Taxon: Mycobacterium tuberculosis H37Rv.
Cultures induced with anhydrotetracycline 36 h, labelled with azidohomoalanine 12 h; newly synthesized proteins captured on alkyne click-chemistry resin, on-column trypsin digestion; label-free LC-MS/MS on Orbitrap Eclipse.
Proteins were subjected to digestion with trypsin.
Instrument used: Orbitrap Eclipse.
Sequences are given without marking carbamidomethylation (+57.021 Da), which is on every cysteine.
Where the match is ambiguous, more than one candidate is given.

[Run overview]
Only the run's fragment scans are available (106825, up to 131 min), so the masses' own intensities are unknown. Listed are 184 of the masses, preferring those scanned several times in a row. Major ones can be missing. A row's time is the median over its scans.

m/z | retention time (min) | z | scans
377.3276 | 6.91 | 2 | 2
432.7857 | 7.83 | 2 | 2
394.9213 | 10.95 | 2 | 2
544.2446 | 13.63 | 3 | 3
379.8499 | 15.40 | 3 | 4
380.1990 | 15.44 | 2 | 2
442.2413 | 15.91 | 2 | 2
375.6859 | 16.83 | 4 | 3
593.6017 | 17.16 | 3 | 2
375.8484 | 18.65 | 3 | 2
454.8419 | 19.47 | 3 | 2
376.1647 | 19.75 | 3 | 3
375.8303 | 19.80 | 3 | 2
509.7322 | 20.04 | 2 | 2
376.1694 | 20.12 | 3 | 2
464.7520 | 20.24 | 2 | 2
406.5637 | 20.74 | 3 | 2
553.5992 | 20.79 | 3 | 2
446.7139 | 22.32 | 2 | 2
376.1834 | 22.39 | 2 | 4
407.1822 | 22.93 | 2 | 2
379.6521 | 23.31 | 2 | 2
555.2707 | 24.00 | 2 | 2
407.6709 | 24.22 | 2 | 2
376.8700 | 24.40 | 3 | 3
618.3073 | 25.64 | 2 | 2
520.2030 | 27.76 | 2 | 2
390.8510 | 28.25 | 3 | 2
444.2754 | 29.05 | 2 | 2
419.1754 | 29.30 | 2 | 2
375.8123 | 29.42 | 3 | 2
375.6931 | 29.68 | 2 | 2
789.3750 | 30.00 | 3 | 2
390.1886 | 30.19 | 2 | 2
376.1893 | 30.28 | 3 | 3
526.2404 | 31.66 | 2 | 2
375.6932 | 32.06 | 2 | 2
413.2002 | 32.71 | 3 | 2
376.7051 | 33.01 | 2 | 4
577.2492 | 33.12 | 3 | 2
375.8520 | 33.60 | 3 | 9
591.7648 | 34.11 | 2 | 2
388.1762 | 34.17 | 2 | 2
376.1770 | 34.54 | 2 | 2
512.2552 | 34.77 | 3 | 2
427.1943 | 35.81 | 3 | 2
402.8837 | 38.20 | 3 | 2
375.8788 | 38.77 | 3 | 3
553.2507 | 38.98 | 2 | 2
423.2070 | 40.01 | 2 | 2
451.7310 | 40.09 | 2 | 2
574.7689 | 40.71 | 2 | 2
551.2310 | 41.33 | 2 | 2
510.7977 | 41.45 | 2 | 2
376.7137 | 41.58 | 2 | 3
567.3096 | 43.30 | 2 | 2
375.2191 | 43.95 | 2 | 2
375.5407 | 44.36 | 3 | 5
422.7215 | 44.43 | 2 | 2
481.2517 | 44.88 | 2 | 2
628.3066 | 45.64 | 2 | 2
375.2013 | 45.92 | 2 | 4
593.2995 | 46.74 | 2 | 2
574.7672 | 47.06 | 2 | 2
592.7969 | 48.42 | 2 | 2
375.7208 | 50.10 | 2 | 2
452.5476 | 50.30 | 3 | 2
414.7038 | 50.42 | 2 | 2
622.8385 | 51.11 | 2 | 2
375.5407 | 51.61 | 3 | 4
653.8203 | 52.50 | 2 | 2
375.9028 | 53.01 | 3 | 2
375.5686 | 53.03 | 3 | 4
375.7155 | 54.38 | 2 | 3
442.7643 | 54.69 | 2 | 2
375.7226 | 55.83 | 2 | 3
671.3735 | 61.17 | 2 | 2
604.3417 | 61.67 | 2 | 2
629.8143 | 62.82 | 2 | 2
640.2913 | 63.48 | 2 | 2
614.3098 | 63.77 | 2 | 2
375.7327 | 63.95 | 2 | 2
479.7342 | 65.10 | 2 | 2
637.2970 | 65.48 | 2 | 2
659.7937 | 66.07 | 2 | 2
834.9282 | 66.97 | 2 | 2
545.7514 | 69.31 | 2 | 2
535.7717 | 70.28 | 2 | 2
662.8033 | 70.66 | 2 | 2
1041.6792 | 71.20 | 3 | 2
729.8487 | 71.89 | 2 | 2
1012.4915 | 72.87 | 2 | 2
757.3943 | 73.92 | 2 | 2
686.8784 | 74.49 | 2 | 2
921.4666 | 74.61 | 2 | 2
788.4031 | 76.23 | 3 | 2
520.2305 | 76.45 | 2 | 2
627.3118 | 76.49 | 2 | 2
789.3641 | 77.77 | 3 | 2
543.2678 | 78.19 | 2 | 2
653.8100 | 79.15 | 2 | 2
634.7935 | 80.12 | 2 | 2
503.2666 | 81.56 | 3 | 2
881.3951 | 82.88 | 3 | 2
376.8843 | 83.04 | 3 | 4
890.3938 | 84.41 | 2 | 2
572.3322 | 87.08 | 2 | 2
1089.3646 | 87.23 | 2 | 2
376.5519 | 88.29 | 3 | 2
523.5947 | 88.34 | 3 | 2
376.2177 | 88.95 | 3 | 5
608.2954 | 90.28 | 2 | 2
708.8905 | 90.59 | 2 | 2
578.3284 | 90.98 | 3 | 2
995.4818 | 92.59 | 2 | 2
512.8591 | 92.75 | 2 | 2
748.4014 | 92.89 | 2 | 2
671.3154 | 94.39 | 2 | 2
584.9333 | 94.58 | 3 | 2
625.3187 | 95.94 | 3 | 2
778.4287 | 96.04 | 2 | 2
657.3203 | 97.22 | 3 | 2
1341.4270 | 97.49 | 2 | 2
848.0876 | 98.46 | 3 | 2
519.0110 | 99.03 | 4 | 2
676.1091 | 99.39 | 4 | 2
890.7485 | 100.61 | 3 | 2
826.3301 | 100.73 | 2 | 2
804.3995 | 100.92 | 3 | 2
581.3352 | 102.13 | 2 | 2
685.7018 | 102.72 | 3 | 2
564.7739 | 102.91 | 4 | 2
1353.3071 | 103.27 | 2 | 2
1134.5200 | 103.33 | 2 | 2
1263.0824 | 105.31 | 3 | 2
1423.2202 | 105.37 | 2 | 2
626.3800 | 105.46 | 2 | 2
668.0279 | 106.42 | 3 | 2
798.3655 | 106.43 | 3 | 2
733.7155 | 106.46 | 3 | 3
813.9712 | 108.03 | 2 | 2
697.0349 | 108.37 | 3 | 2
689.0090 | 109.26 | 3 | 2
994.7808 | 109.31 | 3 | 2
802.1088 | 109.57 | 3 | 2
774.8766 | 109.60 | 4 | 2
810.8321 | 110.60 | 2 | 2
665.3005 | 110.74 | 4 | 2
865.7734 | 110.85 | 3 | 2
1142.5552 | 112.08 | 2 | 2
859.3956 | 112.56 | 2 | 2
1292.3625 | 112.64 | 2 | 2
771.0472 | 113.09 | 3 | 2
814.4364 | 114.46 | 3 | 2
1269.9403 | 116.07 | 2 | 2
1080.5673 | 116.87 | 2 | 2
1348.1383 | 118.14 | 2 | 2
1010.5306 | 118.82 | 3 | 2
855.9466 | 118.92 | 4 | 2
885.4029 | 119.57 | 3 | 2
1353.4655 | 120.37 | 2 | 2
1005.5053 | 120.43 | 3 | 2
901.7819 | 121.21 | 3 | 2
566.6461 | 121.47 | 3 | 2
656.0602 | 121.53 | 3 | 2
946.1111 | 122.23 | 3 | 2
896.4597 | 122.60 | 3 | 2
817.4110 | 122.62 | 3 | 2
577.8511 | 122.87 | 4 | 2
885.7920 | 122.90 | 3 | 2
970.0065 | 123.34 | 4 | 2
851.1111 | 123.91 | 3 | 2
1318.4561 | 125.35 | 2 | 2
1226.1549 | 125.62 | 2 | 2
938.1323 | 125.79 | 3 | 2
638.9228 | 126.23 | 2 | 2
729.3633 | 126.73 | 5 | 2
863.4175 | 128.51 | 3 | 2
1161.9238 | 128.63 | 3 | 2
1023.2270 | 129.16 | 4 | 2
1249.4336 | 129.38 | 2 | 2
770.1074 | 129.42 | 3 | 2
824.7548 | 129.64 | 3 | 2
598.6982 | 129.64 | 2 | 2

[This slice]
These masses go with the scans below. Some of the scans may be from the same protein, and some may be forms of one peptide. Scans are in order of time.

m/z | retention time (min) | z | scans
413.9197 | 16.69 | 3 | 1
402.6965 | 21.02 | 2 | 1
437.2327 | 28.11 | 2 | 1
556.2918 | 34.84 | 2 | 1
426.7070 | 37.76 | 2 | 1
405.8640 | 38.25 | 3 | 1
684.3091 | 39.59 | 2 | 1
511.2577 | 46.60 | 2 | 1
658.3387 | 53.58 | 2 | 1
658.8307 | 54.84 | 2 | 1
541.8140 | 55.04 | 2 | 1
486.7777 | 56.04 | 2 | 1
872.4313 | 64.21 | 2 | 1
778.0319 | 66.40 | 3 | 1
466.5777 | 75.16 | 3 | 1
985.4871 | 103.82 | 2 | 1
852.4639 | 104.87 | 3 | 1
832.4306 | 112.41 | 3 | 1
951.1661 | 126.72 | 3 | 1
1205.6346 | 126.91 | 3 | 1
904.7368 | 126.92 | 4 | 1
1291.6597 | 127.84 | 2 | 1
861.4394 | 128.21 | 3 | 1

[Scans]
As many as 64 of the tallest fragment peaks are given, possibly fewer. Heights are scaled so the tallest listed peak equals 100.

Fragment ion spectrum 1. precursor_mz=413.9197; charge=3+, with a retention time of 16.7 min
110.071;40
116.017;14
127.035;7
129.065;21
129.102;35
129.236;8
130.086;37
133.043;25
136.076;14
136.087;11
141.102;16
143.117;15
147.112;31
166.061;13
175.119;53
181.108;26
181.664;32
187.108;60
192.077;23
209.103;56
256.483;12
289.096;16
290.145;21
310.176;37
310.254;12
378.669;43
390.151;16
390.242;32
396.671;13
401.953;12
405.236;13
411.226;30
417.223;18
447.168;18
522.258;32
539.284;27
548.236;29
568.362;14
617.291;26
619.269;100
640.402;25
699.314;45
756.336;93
Peak annotations: no ion series assigned
Assignment: unidentified

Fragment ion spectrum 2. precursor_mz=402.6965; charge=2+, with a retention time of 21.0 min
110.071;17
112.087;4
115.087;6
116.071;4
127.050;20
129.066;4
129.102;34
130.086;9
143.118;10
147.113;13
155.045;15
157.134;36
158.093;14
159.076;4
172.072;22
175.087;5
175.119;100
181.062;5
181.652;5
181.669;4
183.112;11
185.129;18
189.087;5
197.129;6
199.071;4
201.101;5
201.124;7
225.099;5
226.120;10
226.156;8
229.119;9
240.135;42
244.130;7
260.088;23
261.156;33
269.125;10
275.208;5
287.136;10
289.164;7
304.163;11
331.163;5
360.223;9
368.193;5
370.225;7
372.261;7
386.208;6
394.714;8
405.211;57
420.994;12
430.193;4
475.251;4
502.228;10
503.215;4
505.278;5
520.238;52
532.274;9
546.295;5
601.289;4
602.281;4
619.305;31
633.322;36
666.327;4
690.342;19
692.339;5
Peak annotations: 175.119 [y1 +R] | 304.163 [y2 +E] | 405.211 [y3 +T] | 520.238 [y4 +D] | 633.322 [y5 +L] | 172.072 [b2 +GN] | 158.093 [y1-NH3] | 287.136 [y2-NH3] | 502.228 [y4-H2O] | 503.215 [y4-NH3] | 155.045 [b2-NH3] | 112.087 [immonium R-NH3]
Assignment: GNLDTER
ID confidence: 99%
Alternative assignments: n/a
Protein: Long-chain-fatty-acid--AMP ligase FadD23 (fadD23, P9WQ47)
Likely also present: LASGDVNK (2+, m/z 402.22): 147.113 [y1] | 185.129 [b2] | 261.156 [y2] | 360.223 [y3] | 475.251 [y4] | 532.274 [y5] | 619.305 [y6] | 690.342 [y7]

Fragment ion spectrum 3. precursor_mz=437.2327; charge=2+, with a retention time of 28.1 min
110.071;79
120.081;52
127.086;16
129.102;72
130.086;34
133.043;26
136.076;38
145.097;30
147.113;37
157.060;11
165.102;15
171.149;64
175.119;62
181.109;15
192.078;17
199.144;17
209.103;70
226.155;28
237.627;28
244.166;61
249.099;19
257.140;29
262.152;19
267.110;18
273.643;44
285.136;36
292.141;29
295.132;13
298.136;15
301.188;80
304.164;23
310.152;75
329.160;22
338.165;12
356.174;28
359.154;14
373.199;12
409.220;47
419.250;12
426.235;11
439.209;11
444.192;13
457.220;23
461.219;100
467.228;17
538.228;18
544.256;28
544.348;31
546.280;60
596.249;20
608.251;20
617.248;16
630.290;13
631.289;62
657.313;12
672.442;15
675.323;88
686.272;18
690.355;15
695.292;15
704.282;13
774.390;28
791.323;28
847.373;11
Peak annotations: 175.119 [y1 +R] | 262.152 [y2 +S] | 409.220 [y3 +F] | 546.280 [y4 +H] | 273.643 [y4(2+)] | 675.323 [y5 +E] | 338.165 [y5(2+)] | 774.390 [y6 +V] | 199.144 [b2 +VV] | 657.313 [y5-H2O] | 329.160 [y5-H2O(2+)] | 171.149 [a2] | 110.071 [immonium H] | 120.081 [immonium F]
Assignment: VVEHFSR
ID confidence: 99%
Alternative assignments: n/a
Protein: Conserved protein (Rv0530, O06396)
Likely also present: TAHFCSM(ox)CGPK (3+, m/z 437.85): 147.113 [y1] | 244.166 [y2] | 301.188 [y3] | 310.152 [b3] | 457.220 [b4] | 461.219 [y4] | 608.251 [y5] | 617.248 [b5] | 704.282 [b6]

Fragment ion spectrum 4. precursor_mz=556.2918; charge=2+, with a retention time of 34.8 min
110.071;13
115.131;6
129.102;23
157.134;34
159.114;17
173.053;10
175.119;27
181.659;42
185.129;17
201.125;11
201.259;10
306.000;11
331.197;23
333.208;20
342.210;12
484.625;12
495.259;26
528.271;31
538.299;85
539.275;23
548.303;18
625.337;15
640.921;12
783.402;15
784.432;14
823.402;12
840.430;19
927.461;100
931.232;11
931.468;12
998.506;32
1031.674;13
Peak annotations: 175.119 [y1 +R] | 538.299 [y4 +TVY] | 625.337 [y5 +S] | 783.402 [y7 +GT] | 840.430 [y8 +G] | 927.461 [y9 +S] | 998.506 [y10 +A] | 185.129 [b2 +IA] | 823.402 [y8-NH3] | 157.134 [a2] | 201.125 [int TV]
Assignment: IASGGTSTVYR
ID confidence: 99%
Alternative assignments: n/a
Protein: Serine/threonine-protein kinase PknL (pknL, P9WI63)

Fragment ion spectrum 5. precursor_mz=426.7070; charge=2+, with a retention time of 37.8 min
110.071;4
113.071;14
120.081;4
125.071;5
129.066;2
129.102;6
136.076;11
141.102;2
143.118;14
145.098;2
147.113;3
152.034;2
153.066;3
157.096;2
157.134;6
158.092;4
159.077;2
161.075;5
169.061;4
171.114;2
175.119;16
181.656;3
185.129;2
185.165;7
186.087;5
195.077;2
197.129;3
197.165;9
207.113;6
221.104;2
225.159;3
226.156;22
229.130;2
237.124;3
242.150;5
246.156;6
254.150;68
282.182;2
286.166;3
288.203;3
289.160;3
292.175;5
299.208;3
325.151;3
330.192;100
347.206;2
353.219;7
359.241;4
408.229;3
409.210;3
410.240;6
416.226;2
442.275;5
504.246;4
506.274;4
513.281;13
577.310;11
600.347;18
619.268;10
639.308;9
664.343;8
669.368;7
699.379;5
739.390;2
Peak annotations: 175.119 [y1 +R] | 246.156 [y2 +A] | 359.241 [y3 +L] | 506.274 [y4 +M(ox)] | 577.310 [y5 +A] | 289.160 [y5(2+)] | 664.343 [y6 +S] | 158.092 [y1-NH3] | 229.130 [y2-NH3] | 442.275 [y4-CH4SO] | 600.347 [y6-CH4SO] | 161.075 [a2]
Assignment: GMSAM(ox)LAR
ID confidence: 90%
Alternative assignments: n/a
Protein: Uncharacterized SufE-like protein Rv3284 (Rv3284, P9WGC3)

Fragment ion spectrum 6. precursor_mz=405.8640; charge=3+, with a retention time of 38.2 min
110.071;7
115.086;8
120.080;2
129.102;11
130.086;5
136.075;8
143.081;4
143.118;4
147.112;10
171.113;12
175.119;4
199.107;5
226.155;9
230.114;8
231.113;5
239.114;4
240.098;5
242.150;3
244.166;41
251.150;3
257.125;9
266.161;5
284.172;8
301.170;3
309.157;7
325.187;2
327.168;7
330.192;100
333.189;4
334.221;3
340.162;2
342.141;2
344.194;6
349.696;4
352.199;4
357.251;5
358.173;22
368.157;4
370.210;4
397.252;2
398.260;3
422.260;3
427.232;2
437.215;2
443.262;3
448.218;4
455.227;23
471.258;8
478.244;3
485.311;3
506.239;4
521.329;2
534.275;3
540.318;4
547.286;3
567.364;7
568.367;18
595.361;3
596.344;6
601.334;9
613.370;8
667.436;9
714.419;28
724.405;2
Peak annotations: 175.119 [y1 +R] | 333.189 [y3 +SA] | 448.218 [y4 +D] | 547.286 [y5 +V] | 506.239 [b5] | 478.244 [a5] | 110.071 [immonium H] | 136.075 [immonium Y]
Assignment: HGPDVYVDSAR
ID confidence: 90%
Alternative assignments: n/a
Protein: Biotin-dependent 3-methylcrotonyl-coenzyme A carboxylase alpha1 subunit (accA2, P71538)

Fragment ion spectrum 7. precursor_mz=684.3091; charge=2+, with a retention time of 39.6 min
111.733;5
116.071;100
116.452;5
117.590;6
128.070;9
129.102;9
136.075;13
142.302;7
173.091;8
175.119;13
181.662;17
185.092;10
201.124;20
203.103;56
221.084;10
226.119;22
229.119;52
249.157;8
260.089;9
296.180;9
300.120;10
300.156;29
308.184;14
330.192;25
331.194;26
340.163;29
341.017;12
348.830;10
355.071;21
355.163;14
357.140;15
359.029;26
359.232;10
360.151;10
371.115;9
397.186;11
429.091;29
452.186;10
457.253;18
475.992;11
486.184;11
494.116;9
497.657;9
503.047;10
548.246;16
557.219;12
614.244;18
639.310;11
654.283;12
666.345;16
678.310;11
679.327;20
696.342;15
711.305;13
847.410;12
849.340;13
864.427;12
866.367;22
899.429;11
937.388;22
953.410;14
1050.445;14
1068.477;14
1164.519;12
Peak annotations: 116.071 [y1 +P] | 203.103 [y2 +S] | 229.119 [b2 +VE] | 300.156 [b3 +A] | 639.310 [b6 +PQN] | 864.427 [b9 +GPA] | 185.092 [y2-H2O] | 300.120 [y3-H2O] | 357.140 [y4-H2O] | 486.184 [y5-H2O] | 557.219 [y6-H2O] | 1050.445 [y11-H2O] | 201.124 [a2] | 226.119 [int PQ] | 260.089 [int GDS] | 340.163 [int PQN] | 355.163 [int GPAE] | 397.186 [int PQNG]
Assignment: VEAPQNGPAEGDSP
ID confidence: 99%
Alternative assignments: n/a
Protein: Biotin-dependent 3-methylcrotonyl-coenzyme A carboxylase alpha1 subunit (accA2, P71538)

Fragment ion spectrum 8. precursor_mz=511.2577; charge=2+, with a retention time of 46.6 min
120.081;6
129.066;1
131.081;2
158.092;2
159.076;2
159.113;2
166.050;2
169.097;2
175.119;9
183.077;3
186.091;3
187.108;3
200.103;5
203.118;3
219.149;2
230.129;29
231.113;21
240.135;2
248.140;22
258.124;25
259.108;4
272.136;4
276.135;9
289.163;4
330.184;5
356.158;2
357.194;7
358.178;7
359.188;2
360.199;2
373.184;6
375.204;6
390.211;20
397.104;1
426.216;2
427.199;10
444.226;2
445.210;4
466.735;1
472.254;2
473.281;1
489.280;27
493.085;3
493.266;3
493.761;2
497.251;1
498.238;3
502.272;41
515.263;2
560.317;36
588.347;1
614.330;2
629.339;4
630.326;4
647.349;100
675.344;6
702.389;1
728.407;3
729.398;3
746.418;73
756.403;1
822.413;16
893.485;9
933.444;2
Peak annotations: 175.119 [y1 +R] | 360.199 [y3 +GQ] | 473.281 [y4 +L] | 560.317 [y5 +S] | 675.344 [y6 +D] | 822.413 [y7 +F] | 200.103 [b2 +AQ] | 158.092 [y1-NH3] | 933.444 [y8-NH3] | 466.735 [y8-H2O(2+)] | 183.077 [b2-NH3] | 120.081 [immonium F]
Assignment: AQFDSLGQR
ID confidence: 99%
Alternative assignments: n/a
Protein: Biotin-dependent 3-methylcrotonyl-coenzyme A carboxylase alpha1 subunit (accA2, P71538)
Likely also present: QFVSAVTNR (2+, m/z 511.28): 276.135 [b2] | 289.163 [y2] | 375.204 [b3] | 390.211 [y3] | 489.280 [y4] | 647.349 [y6] | 746.418 [y7] | 893.485 [y8]

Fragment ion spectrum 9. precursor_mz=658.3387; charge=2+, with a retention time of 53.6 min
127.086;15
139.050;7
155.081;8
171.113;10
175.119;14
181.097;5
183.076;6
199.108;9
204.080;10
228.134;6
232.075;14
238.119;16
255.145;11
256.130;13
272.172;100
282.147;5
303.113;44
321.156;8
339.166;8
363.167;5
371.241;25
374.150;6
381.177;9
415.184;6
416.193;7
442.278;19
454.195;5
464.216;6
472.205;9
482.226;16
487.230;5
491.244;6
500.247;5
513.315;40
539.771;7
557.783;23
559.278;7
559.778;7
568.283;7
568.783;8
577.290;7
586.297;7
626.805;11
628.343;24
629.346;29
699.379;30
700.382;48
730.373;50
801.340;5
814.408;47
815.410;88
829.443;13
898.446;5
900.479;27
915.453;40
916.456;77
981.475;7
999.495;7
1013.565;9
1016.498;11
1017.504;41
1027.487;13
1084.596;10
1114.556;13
Peak annotations: 730.373 [y7] | 829.443 [y8 +V] | 900.479 [y9 +A] | 1013.565 [y10 +I] | 1084.596 [y11 +A] | 232.075 [b2 +CA] | 303.113 [b3 +A] | 416.193 [b4 +I] | 487.230 [b5 +A] | 586.297 [b6 +V] | 204.080 [a2]
Assignment: CAAIAVPSNGVEK
ID confidence: 90%
Alternative assignments: n/a
Protein: Long-chain-fatty-acid--AMP ligase FadD23 (fadD23, P9WQ47)

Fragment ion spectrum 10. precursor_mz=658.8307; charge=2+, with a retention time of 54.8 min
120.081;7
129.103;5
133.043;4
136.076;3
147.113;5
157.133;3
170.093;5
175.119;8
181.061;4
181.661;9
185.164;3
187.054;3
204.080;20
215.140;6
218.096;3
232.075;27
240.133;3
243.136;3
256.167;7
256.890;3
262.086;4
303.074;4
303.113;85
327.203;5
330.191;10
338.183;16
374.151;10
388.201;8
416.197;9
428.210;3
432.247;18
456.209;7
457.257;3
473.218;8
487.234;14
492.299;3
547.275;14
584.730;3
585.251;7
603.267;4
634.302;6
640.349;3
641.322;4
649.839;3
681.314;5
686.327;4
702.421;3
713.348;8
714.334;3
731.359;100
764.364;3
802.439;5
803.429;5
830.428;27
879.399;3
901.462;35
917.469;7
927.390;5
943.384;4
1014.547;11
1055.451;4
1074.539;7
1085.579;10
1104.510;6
Compared with scan 9, the neutral mass is about 0.98 Da heavier. Shared peaks include that scan's b2, b3, b4 and b5. Shifted by that mass: that scan's y7 to 731.359, y8 to 830.428, y9 to 901.462, y10 to 1014.547, y11 to 1085.579.
Peak annotations: 147.113 [y1 +K] | 432.247 [y4 +GVE] | 547.275 [y5 +N(deam)] | 634.302 [y6 +S] | 731.359 [y7 +P] | 830.428 [y8 +V] | 901.462 [y9 +A] | 1014.547 [y10 +I] | 1085.579 [y11 +A] | 232.075 [b2 +CA] | 303.113 [b3 +A] | 416.197 [b4 +I] | 487.234 [b5 +A] | 129.103 [y1-H2O] | 713.348 [y7-H2O] | 714.334 [y7-NH3] | 133.043 [a1] | 204.080 [a2] | 388.201 [a4] | 256.167 [int AAI] | 327.203 [int AAIA] | 456.209 [int PSN(deam)GV] | 585.251 [int PSN(deam)GVE]
Assignment: CAAIAVPSN(deam)GVEK
ID confidence: 99%
Alternative assignments: n/a
Protein: Long-chain-fatty-acid--AMP ligase FadD23 (fadD23, P9WQ47)

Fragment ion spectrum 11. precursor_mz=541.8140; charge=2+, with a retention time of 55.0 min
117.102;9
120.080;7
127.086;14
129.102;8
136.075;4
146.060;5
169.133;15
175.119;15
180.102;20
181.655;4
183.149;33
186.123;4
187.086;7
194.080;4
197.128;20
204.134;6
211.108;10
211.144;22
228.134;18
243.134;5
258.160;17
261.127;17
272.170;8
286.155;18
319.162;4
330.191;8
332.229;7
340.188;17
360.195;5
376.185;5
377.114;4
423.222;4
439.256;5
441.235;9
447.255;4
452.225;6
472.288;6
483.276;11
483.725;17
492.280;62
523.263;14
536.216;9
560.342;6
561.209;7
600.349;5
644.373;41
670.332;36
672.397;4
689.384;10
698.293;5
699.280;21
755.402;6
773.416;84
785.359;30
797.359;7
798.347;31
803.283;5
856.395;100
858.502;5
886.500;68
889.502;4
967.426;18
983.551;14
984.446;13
Peak annotations: 175.119 [y1 +R] | 272.170 [y5(2+)] | 644.373 [y6 +T] | 773.416 [y7 +E] | 886.500 [y8 +L] | 983.551 [y9 +P] | 492.280 [y9(2+)] | 197.128 [b2 +VP] | 439.256 [b4 +LE] | 755.402 [y7-H2O] | 483.276 [y9-H2O(2+)] | 169.133 [a2] | 340.188 [int PLE] | 441.235 [int PLET]
Assignment: VPLETPATVR
ID confidence: 99%
Alternative assignments: n/a
Protein: Conserved protein (Rv0530, O06396)
Likely also present: VQADFANYR (2+, m/z 542.26): 228.134 [b2] | 452.225 [y3] | 523.263 [y4] | 670.332 [y5] | 785.359 [y6] | 856.395 [y7]

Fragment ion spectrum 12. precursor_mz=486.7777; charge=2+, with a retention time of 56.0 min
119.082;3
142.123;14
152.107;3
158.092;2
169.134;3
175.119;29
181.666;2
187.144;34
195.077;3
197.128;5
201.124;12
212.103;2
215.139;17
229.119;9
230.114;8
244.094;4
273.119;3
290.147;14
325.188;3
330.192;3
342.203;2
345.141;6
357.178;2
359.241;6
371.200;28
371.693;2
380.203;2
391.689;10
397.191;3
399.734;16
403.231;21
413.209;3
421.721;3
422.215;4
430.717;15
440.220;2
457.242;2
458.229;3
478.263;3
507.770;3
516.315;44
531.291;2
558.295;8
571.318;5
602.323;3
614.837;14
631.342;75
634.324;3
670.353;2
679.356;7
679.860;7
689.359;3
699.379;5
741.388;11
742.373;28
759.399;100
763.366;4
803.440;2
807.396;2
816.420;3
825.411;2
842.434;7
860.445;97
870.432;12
Peak annotations: 175.119 [y1 +R] | 403.231 [y3 +EV] | 215.139 [b2 +TL] | 699.379 [b7] | 158.092 [y1-NH3] | 457.242 [y4-NH3] | 741.388 [y7-NH3] | 371.200 [y7-NH3(2+)] | 197.128 [b2-H2O] | 187.144 [a2] | 478.263 [precursor-NH3(2+)]
Assignment: TLNVAAEVR
ID confidence: 90%
Alternative assignments: n/a
Protein: Long-chain-fatty-acid--AMP ligase FadD23 (fadD23, P9WQ47)
Likely also present: ITQDLLDR (2+, m/z 487.27): 290.147 [y2] | 516.315 [y4] | 631.342 [y5] | 759.399 [y6] | 860.445 [y7]

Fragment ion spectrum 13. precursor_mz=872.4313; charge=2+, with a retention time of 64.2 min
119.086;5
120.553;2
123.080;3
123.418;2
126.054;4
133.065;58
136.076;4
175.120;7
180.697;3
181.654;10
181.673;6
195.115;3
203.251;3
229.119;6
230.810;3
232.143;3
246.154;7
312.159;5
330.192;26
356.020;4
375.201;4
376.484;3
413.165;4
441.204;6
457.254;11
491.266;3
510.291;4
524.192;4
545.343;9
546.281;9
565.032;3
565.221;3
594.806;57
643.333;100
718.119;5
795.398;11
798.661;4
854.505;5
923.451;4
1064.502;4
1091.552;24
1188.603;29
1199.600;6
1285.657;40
Peak annotations: 175.120 [y1 +R] | 246.154 [y2 +A] | 375.201 [y3 +E] | 795.398 [y7] | 923.451 [y8 +Q] | 1091.552 [y10 +PA] | 546.281 [y10(2+)] | 1188.603 [y11 +P] | 594.806 [y11(2+)] | 1285.657 [y12 +P] | 643.333 [y12(2+)] | 229.119 [b2 +LD] | 312.159 [b3-H2O] | 441.204 [b4-H2O] | 195.115 [int PP] | 491.266 [int PPPAQ] | 136.076 [immonium Y]
Assignment: LDTEPPPAQGYSIEAR
ID confidence: 99%
Alternative assignments: n/a
Protein: Biotin-dependent 3-methylcrotonyl-coenzyme A carboxylase alpha1 subunit (accA2, P71538)

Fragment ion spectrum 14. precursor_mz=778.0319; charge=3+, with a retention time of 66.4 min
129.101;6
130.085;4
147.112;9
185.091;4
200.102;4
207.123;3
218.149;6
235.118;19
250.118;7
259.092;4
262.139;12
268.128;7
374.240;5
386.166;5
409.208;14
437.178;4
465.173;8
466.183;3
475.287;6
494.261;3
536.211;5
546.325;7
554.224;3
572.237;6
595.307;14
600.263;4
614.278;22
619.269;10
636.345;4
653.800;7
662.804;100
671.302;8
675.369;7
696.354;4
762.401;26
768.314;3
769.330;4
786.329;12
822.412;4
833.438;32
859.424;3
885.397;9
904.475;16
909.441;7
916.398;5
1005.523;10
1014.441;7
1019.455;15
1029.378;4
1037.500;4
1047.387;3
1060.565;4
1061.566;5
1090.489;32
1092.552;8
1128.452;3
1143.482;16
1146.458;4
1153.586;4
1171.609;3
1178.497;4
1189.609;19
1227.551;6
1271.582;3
Peak annotations: 147.112 [y1 +K] | 218.149 [y2 +A] | 374.240 [y4 +GV] | 475.287 [y5 +T] | 546.325 [y6 +A] | 675.369 [y7 +E] | 762.401 [y8 +S] | 833.438 [y9 +A] | 904.475 [y10 +A] | 1005.523 [y11 +T] | 1092.552 [y12 +S] | 1189.609 [y13 +P] | 595.307 [y13(2+)] | 200.102 [b3 +AAG] | 386.166 [b5 +AD] | 572.237 [b7 +AD] | 671.302 [b8 +V] | 786.329 [b9 +D] | 885.397 [b10 +V] | 1014.441 [b11 +E] | 1143.482 [b12 +E] | 129.101 [y1-H2O] | 130.085 [y1-NH3] | 494.261 [y11-H2O(2+)] | 1171.609 [y13-H2O] | 554.224 [b7-H2O] | 768.314 [b9-H2O] | 185.091 [int PS] | 259.092 [int EE]
Assignment: AAGADADVDVEEPSTAASEATGVAK
ID confidence: 99%
Alternative assignments: n/a
Protein: Protein translocase subunit SecE (secE, P9WGN7)
Likely also present: DDPHACYSTVFDK (2+, m/z 777.83): 262.139 [y2] | 409.208 [y3] | 465.173 [b4] | 536.211 [b5] | 696.354 [y6] | 859.424 [y7] | 1019.455 [y8] | 1047.387 [b9] | 1090.489 [y9] | 1146.458 [b10] | 1227.551 [y10]

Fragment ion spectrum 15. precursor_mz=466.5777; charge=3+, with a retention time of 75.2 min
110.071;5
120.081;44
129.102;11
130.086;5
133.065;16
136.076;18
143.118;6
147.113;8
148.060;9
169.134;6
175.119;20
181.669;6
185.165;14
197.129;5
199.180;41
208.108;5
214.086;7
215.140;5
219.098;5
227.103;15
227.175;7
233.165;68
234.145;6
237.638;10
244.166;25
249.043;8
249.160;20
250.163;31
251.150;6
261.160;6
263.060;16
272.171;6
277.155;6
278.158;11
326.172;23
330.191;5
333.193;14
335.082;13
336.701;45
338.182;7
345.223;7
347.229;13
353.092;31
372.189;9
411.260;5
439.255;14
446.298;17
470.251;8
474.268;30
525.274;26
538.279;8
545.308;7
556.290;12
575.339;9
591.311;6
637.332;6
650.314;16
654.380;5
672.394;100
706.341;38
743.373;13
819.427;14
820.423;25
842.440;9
Peak annotations: 175.119 [y1 +R] | 474.268 [y4 +PTT] | 237.638 [y4(2+)] | 545.308 [y5 +A] | 842.440 [y8 +PAE] | 251.150 [b2 +LH] | 556.290 [b5 +FSA] | 538.279 [b5-H2O] | 110.071 [immonium H] | 120.081 [immonium F]
Assignment: LHFSAPAEAPTTR
ID confidence: 90%
Alternative assignments: n/a
Protein: Uncharacterized SufE-like protein Rv3284 (Rv3284, P9WGC3)
Likely also present: FIPEVLSK (2+, m/z 466.78): 147.113 [y1] | 234.145 [y2] | 261.160 [b2] | 347.229 [y3] | 446.298 [y4] | 575.339 [y5] | 672.394 [y6]

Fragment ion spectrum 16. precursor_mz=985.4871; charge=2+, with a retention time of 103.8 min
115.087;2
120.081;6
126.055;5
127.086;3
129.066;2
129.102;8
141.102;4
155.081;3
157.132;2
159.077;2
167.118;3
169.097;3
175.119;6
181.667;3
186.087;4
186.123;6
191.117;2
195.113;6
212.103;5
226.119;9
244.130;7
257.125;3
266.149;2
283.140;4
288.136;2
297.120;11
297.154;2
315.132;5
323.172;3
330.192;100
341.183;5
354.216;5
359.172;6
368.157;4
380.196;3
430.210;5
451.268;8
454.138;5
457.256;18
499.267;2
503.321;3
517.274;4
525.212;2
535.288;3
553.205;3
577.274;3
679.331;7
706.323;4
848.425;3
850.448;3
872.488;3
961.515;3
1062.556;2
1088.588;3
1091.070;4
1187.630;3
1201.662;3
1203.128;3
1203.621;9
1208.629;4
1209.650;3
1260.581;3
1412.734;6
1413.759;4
Peak annotations: 503.321 [y5] | 499.267 [y9(2+)] | 1208.629 [y11 +PN] | 315.132 [b3 +EGQ] | 129.102 [y1-H2O] | 297.120 [b3-H2O] | 368.157 [b4-H2O] | 159.077 [a2] | 120.081 [immonium F]
Assignment: EGQAFSAAPNFAFELTAAK
ID confidence: 60%
Alternative assignments: n/a
Protein: Long-chain-fatty-acid--AMP ligase FadD23 (fadD23, P9WQ47), if the peptide is right

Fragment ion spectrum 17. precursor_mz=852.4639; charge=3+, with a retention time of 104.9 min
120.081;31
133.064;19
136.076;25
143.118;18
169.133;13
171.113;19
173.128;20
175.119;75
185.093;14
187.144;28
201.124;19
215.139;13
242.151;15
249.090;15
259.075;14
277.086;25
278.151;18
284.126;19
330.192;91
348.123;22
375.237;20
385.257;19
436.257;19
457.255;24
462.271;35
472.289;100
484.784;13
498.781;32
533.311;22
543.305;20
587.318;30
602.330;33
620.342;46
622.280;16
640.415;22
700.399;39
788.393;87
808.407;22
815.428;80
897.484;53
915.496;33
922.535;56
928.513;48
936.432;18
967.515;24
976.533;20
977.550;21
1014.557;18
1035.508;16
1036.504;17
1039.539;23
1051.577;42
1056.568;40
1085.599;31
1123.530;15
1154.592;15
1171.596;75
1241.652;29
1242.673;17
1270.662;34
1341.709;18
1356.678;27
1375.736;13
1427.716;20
Peak annotations: 175.119 [y1 +R] | 385.257 [y3 +PI] | 472.289 [y4 +S] | 587.318 [y5 +D] | 700.399 [y6 +L] | 815.428 [y7 +D] | 928.513 [y8 +L] | 1056.568 [y9 +Q] | 1171.596 [y10 +D] | 1270.662 [y11 +V] | 1341.709 [y12 +A] | 201.124 [b2 +VT] | 1014.557 [b11] | 1039.539 [y9-NH3] | 173.128 [a2] | 242.151 [int GIA] | 436.257 [int PPGIA] | 462.271 [int PPPGI] | 533.311 [int PPPGIA]
Assignment: VTPPPGIASPPTVAVDQLDLDSPIR
ID confidence: 95%
Alternative assignments: n/a
Protein: Long-chain-fatty-acid--AMP ligase FadD23 (fadD23, P9WQ47)

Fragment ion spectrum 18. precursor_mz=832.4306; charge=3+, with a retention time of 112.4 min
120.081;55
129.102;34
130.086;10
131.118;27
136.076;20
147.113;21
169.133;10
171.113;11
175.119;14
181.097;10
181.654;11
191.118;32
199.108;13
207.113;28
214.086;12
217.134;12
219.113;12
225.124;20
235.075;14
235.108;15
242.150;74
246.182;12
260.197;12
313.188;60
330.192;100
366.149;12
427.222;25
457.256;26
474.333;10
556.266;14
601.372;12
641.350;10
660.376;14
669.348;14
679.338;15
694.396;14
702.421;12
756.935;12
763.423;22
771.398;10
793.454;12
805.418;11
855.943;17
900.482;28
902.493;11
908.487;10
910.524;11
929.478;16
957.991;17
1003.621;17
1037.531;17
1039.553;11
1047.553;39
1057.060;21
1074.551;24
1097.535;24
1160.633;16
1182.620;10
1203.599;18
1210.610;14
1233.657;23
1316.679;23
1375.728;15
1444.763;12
Peak annotations: 147.113 [y1 +K] | 199.108 [y3(2+) +YS] | 679.338 [y6 +NPA] | 1375.728 [y13] | 129.102 [y1-H2O] | 130.086 [y1-NH3] | 120.081 [immonium F] | 136.076 [immonium Y]
Assignment: YFLNPDGSPKPAGTRLTNPAYSK via the M+1 peak
ID confidence: 55%
Alternative assignments: n/a
Protein: Probable gamma-glutamyltranspeptidase GgtB (Gamma-glutamyltransferase) (Glutamyl transpeptidase) (ggtB, P71750), if the peptide is right

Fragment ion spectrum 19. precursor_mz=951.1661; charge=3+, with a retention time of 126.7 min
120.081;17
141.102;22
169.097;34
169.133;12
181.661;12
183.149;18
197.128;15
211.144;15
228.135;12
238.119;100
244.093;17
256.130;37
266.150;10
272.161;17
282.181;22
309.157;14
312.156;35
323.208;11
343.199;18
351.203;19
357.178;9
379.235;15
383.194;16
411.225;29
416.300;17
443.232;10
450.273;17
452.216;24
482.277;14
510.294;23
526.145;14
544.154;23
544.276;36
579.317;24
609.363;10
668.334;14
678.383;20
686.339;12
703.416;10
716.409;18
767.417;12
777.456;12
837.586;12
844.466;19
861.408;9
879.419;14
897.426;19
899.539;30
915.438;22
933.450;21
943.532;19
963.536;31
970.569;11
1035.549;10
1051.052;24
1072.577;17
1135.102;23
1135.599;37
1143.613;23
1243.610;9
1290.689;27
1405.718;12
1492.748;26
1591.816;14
Peak annotations: 416.300 [y3 +KLR] | 716.409 [y6 +GQD] | 844.466 [y7 +Q] | 943.532 [y8 +V] | 1072.577 [y9 +E] | 1143.613 [y10 +A] | 1290.689 [y11 +F] | 1405.718 [y12 +D] | 1492.748 [y13 +S] | 1591.816 [y14 +V] | 1051.052 [y19(2+)] | 1135.102 [y21(2+) +PA] | 312.156 [b3 +(ac)-TAP] | 383.194 [b4 +A] | 452.216 [b5-H2O] | 238.119 [int PAS-H2O] | 256.130 [int PAS] | 266.150 [int PAP] | 272.161 [int ASL] | 282.181 [int LPA] | 357.178 [int EVQ] | 379.235 [int LPAP] | 411.225 [int PLAE] | 450.273 [int PAPLA] | 510.294 [int PLAEV] | 579.317 [int PAPLAE] | 609.363 [int PLAEVV] | 120.081 [immonium F] | 1135.599 [y21(2+) 13C]
Assignment: (ac)-TAPASLPAPLAEVVSDFAEVQGQDKLR
ID confidence: 99%
Alternative assignments: n/a
Protein: Uncharacterized SufE-like protein Rv3284 (Rv3284, P9WGC3)

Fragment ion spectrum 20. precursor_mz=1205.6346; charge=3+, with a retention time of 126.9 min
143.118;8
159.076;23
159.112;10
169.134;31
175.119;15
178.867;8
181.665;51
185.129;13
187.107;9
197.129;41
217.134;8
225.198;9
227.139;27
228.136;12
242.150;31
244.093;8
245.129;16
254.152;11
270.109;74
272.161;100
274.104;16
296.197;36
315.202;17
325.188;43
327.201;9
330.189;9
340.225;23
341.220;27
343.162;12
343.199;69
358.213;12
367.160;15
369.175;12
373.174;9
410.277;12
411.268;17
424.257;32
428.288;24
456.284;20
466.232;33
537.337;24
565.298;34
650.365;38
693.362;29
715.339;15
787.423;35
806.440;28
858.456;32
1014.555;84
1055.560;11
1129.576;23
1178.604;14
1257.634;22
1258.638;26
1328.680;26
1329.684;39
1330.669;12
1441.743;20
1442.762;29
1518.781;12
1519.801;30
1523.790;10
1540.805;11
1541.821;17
Peak annotations: 175.119 [y1 +R] | 650.365 [y6] | 787.423 [y7 +H] | 858.456 [y8 +A] | 1014.555 [y10 +GV] | 1129.576 [y11 +D] | 565.298 [y11(2+)] | 1257.634 [y12 +Q] | 1328.680 [y13 +A] | 1441.743 [y14 +L] | 1540.805 [y15 +V] | 159.076 [b2 +TG] | 272.161 [b3 +L] | 343.199 [b4 +A] | 456.284 [b5 +L] | 1523.790 [y15-NH3] | 254.152 [b3-H2O] | 325.188 [b4-H2O] | 315.202 [a4] | 428.288 [a5] | 228.136 [int GVA] | 242.150 [int GLA] | 270.109 [int PGD] | 274.104 [int SAD] | 296.197 [int PVV] | 327.201 [int VVQ] | 341.220 [int VQL] | 343.162 [int VDQ] | 367.160 [int PGDP] | 369.175 [int GDPV] | 373.174 [int VSAD] | 424.257 [int PVVQ] | 466.232 [int PGDPV] | 537.337 [int PVVQL] | 1258.638 [y12 13C] | 1329.684 [y13 13C] | 1541.821 [y15 13C]
Assignment: TGLALPGDPVVQLVSADVDQVVLAQDGVAHGFTVAR
ID confidence: 90%
Alternative assignments: n/a
Protein: Biotin-dependent 3-methylcrotonyl-coenzyme A carboxylase alpha1 subunit (accA2, P71538)

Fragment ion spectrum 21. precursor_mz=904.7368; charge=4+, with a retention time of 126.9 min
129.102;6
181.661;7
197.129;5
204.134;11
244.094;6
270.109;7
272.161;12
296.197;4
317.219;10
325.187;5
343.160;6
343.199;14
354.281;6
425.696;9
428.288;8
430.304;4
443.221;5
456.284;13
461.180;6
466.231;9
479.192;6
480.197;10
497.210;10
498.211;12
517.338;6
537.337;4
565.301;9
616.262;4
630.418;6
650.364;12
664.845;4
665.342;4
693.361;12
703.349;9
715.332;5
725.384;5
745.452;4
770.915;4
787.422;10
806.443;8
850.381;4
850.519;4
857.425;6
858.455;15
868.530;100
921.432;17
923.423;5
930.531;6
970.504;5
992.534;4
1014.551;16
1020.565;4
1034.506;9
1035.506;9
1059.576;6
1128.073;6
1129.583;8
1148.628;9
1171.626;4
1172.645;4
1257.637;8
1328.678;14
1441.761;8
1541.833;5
Peak annotations: 650.364 [y6] | 787.422 [y7 +H] | 858.455 [y8 +A] | 1014.551 [y10 +GV] | 1129.583 [y11 +D] | 565.301 [y11(2+)] | 1257.637 [y12 +Q] | 1328.678 [y13 +A] | 664.845 [y13(2+)] | 1441.761 [y14 +L] | 770.915 [y15(2+) +V] | 1128.073 [y22(2+)] | 272.161 [b3 +TGL] | 343.199 [b4 +A] | 456.284 [b5 +L] | 725.384 [b8 +PGD] | 1020.565 [b11 +PVV] | 1148.628 [b12 +Q] | 325.187 [b4-H2O] | 428.288 [a5] | 270.109 [int PGD] | 296.197 [int PVV] | 343.160 [int VDQ] | 466.231 [int PGDPV] | 537.337 [int PVVQL] | 665.342 [y13(2+) 13C]
Assignment: TGLALPGDPVVQLVSADVDQVVLAQDGVAHGFTVAR via the M+1 peak
ID confidence: 90%
Alternative assignments: n/a
Protein: Biotin-dependent 3-methylcrotonyl-coenzyme A carboxylase alpha1 subunit (accA2, P71538)

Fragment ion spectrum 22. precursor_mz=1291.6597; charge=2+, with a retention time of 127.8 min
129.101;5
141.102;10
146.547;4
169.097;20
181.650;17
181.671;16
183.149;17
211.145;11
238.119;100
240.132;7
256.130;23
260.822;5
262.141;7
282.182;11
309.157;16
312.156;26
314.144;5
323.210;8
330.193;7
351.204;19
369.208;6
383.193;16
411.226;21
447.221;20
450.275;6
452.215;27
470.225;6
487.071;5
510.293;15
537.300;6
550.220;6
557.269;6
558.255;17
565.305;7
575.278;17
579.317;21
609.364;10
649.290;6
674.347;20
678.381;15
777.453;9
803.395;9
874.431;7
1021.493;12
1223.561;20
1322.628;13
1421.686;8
Compared with scan 19, this peptide measures about 269.17 Da lighter. The peaks in common include that scan's b3 and b4. Shifted by that mass: scan 19's y8 to 674.347 (y6 here), y9 to 803.395 (y7 here), y10 to 874.431 (y8 here), y13 to 1223.561 (y11 here), y14 to 1322.628 (y12 here).
Peak annotations: 262.141 [y2 +DK] | 447.221 [y4 +GQ] | 575.278 [y5 +Q] | 674.347 [y6 +V] | 803.395 [y7 +E] | 874.431 [y8 +A] | 1021.493 [y9 +F] | 1223.561 [y11 +SD] | 1322.628 [y12 +V] | 1421.686 [y13 +V] | 312.156 [b3 +(ac)-TAP] | 383.193 [b4 +A] | 470.225 [b5 +S] | 129.101 [y1-H2O] | 557.269 [y5-H2O] | 558.255 [y5-NH3] | 452.215 [b5-H2O] | 565.305 [b6-H2O] | 238.119 [int PAS-H2O] | 256.130 [int PAS] | 282.182 [int LPA] | 314.144 [int QGQ] | 411.226 [int PLAE] | 450.275 [int PAPLA] | 510.293 [int PLAEV] | 579.317 [int PAPLAE] | 609.364 [int PLAEVV]
Assignment: (ac)-TAPASLPAPLAEVVSDFAEVQGQDK
ID confidence: 99%
Alternative assignments: n/a
Protein: Uncharacterized SufE-like protein Rv3284 (Rv3284, P9WGC3)

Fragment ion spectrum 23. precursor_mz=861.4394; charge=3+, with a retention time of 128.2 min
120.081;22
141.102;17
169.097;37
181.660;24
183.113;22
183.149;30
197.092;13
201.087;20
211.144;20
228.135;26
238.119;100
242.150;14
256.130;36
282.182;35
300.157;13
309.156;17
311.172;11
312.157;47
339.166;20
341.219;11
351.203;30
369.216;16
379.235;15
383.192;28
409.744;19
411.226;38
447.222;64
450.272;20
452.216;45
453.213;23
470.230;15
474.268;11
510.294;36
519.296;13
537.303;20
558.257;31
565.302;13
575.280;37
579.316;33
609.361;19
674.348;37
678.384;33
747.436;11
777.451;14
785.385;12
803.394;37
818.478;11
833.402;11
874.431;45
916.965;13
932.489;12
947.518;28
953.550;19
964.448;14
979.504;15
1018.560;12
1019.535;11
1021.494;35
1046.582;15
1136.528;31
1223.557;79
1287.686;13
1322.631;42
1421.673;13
Same neutral mass as scan 22, in a different charge state and at about the same time. Shared peaks include that scan's y4, y5, y6, y7, y8, y9, y11 and y12.
Peak annotations: 447.222 [y4] | 575.280 [y5 +Q] | 674.348 [y6 +V] | 803.394 [y7 +E] | 874.431 [y8 +A] | 1021.494 [y9 +F] | 1136.528 [y10 +D] | 1223.557 [y11 +S] | 1322.631 [y12 +V] | 312.157 [b3 +(ac)-TAP] | 383.192 [b4 +A] | 470.230 [b5 +S] | 558.257 [y5-NH3] | 785.385 [y7-H2O] | 197.092 [b2-H2O] | 452.216 [b5-H2O] | 565.302 [b6-H2O] | 238.119 [int PAS-H2O] | 256.130 [int PAS] | 282.182 [int LPA] | 300.157 [int AEV] | 369.216 [int PASL] | 379.235 [int LPAP] | 411.226 [int PLAE] | 450.272 [int PAPLA] | 510.294 [int PLAEV] | 537.303 [int PASLPA] | 579.316 [int PAPLAE] | 609.361 [int PLAEVV] | 120.081 [immonium F]
Assignment: (ac)-TAPASLPAPLAEVVSDFAEVQGQDK
ID confidence: 99%
Alternative assignments: n/a
Protein: Uncharacterized SufE-like protein Rv3284 (Rv3284, P9WGC3)

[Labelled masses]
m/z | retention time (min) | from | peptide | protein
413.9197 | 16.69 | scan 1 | unassigned | -
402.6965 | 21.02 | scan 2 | GNLDTER | fadD23
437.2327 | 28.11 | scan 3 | VVEHFSR | Conserved protein (O06396)
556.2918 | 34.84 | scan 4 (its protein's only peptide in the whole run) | IASGGTSTVYR | pknL (rests on one peptide)
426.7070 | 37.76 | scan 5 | GMSAM(ox)LAR | Rv3284
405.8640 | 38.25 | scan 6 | HGPDVYVDSAR | accA2
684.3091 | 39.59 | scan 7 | VEAPQNGPAEGDSP | accA2
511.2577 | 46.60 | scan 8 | AQFDSLGQR | accA2
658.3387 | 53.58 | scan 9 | CAAIAVPSNGVEK | fadD23
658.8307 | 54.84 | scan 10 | CAAIAVPSN(deam)GVEK | fadD23
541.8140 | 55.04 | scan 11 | VPLETPATVR | Conserved protein (O06396)
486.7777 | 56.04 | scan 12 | TLNVAAEVR | fadD23
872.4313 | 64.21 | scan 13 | LDTEPPPAQGYSIEAR | accA2
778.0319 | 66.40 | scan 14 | AAGADADVDVEEPSTAASEATGVAK | secE
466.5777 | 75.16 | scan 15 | LHFSAPAEAPTTR | Rv3284
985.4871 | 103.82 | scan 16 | EGQAFSAAPNFAFELTAAK (uncertain) | fadD23, if the peptide is right
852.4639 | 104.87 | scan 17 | VTPPPGIASPPTVAVDQLDLDSPIR | fadD23
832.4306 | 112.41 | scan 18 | YFLNPDGSPKPAGTRLTNPAYSK via the M+1 peak (uncertain) | ggtB, if the peptide is right
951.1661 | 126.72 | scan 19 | (ac)-TAPASLPAPLAEVVSDFAEVQGQDKLR | Rv3284
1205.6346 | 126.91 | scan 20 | TGLALPGDPVVQLVSADVDQVVLAQDGVAHGFTVAR | accA2
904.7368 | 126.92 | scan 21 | TGLALPGDPVVQLVSADVDQVVLAQDGVAHGFTVAR via the M+1 peak | accA2
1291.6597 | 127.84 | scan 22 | (ac)-TAPASLPAPLAEVVSDFAEVQGQDK | Rv3284
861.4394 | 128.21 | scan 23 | (ac)-TAPASLPAPLAEVVSDFAEVQGQDK | Rv3284

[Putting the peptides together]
- Scans 2, 9, 10, 12 and 17: 4 peptides of Long-chain-fatty-acid--AMP ligase FadD23 (fadD23, P9WQ47). These scans cover residues 48-56, 130-154, 489-501 and 512-518 of its 584 residues. Scan 16 may belong here too.
- Scans 3 and 11: 2 peptides of Conserved protein (Rv0530, O06396). These scans cover residues 199-208 and 343-349 of its 405 residues.
- Scans 5, 15, 19, 22 and 23: 4 peptides of Uncharacterized SufE-like protein Rv3284 (Rv3284, P9WGC3). These scans cover residues 2-28, 73-85 and 127-134 of its 143 residues.
- Scans 6, 7, 8, 13, 20 and 21: 5 peptides of Biotin-dependent 3-methylcrotonyl-coenzyme A carboxylase alpha1 subunit (accA2, P71538). These scans cover residues 316-331, 358-366, 520-566 and 654-667 of its 667 residues.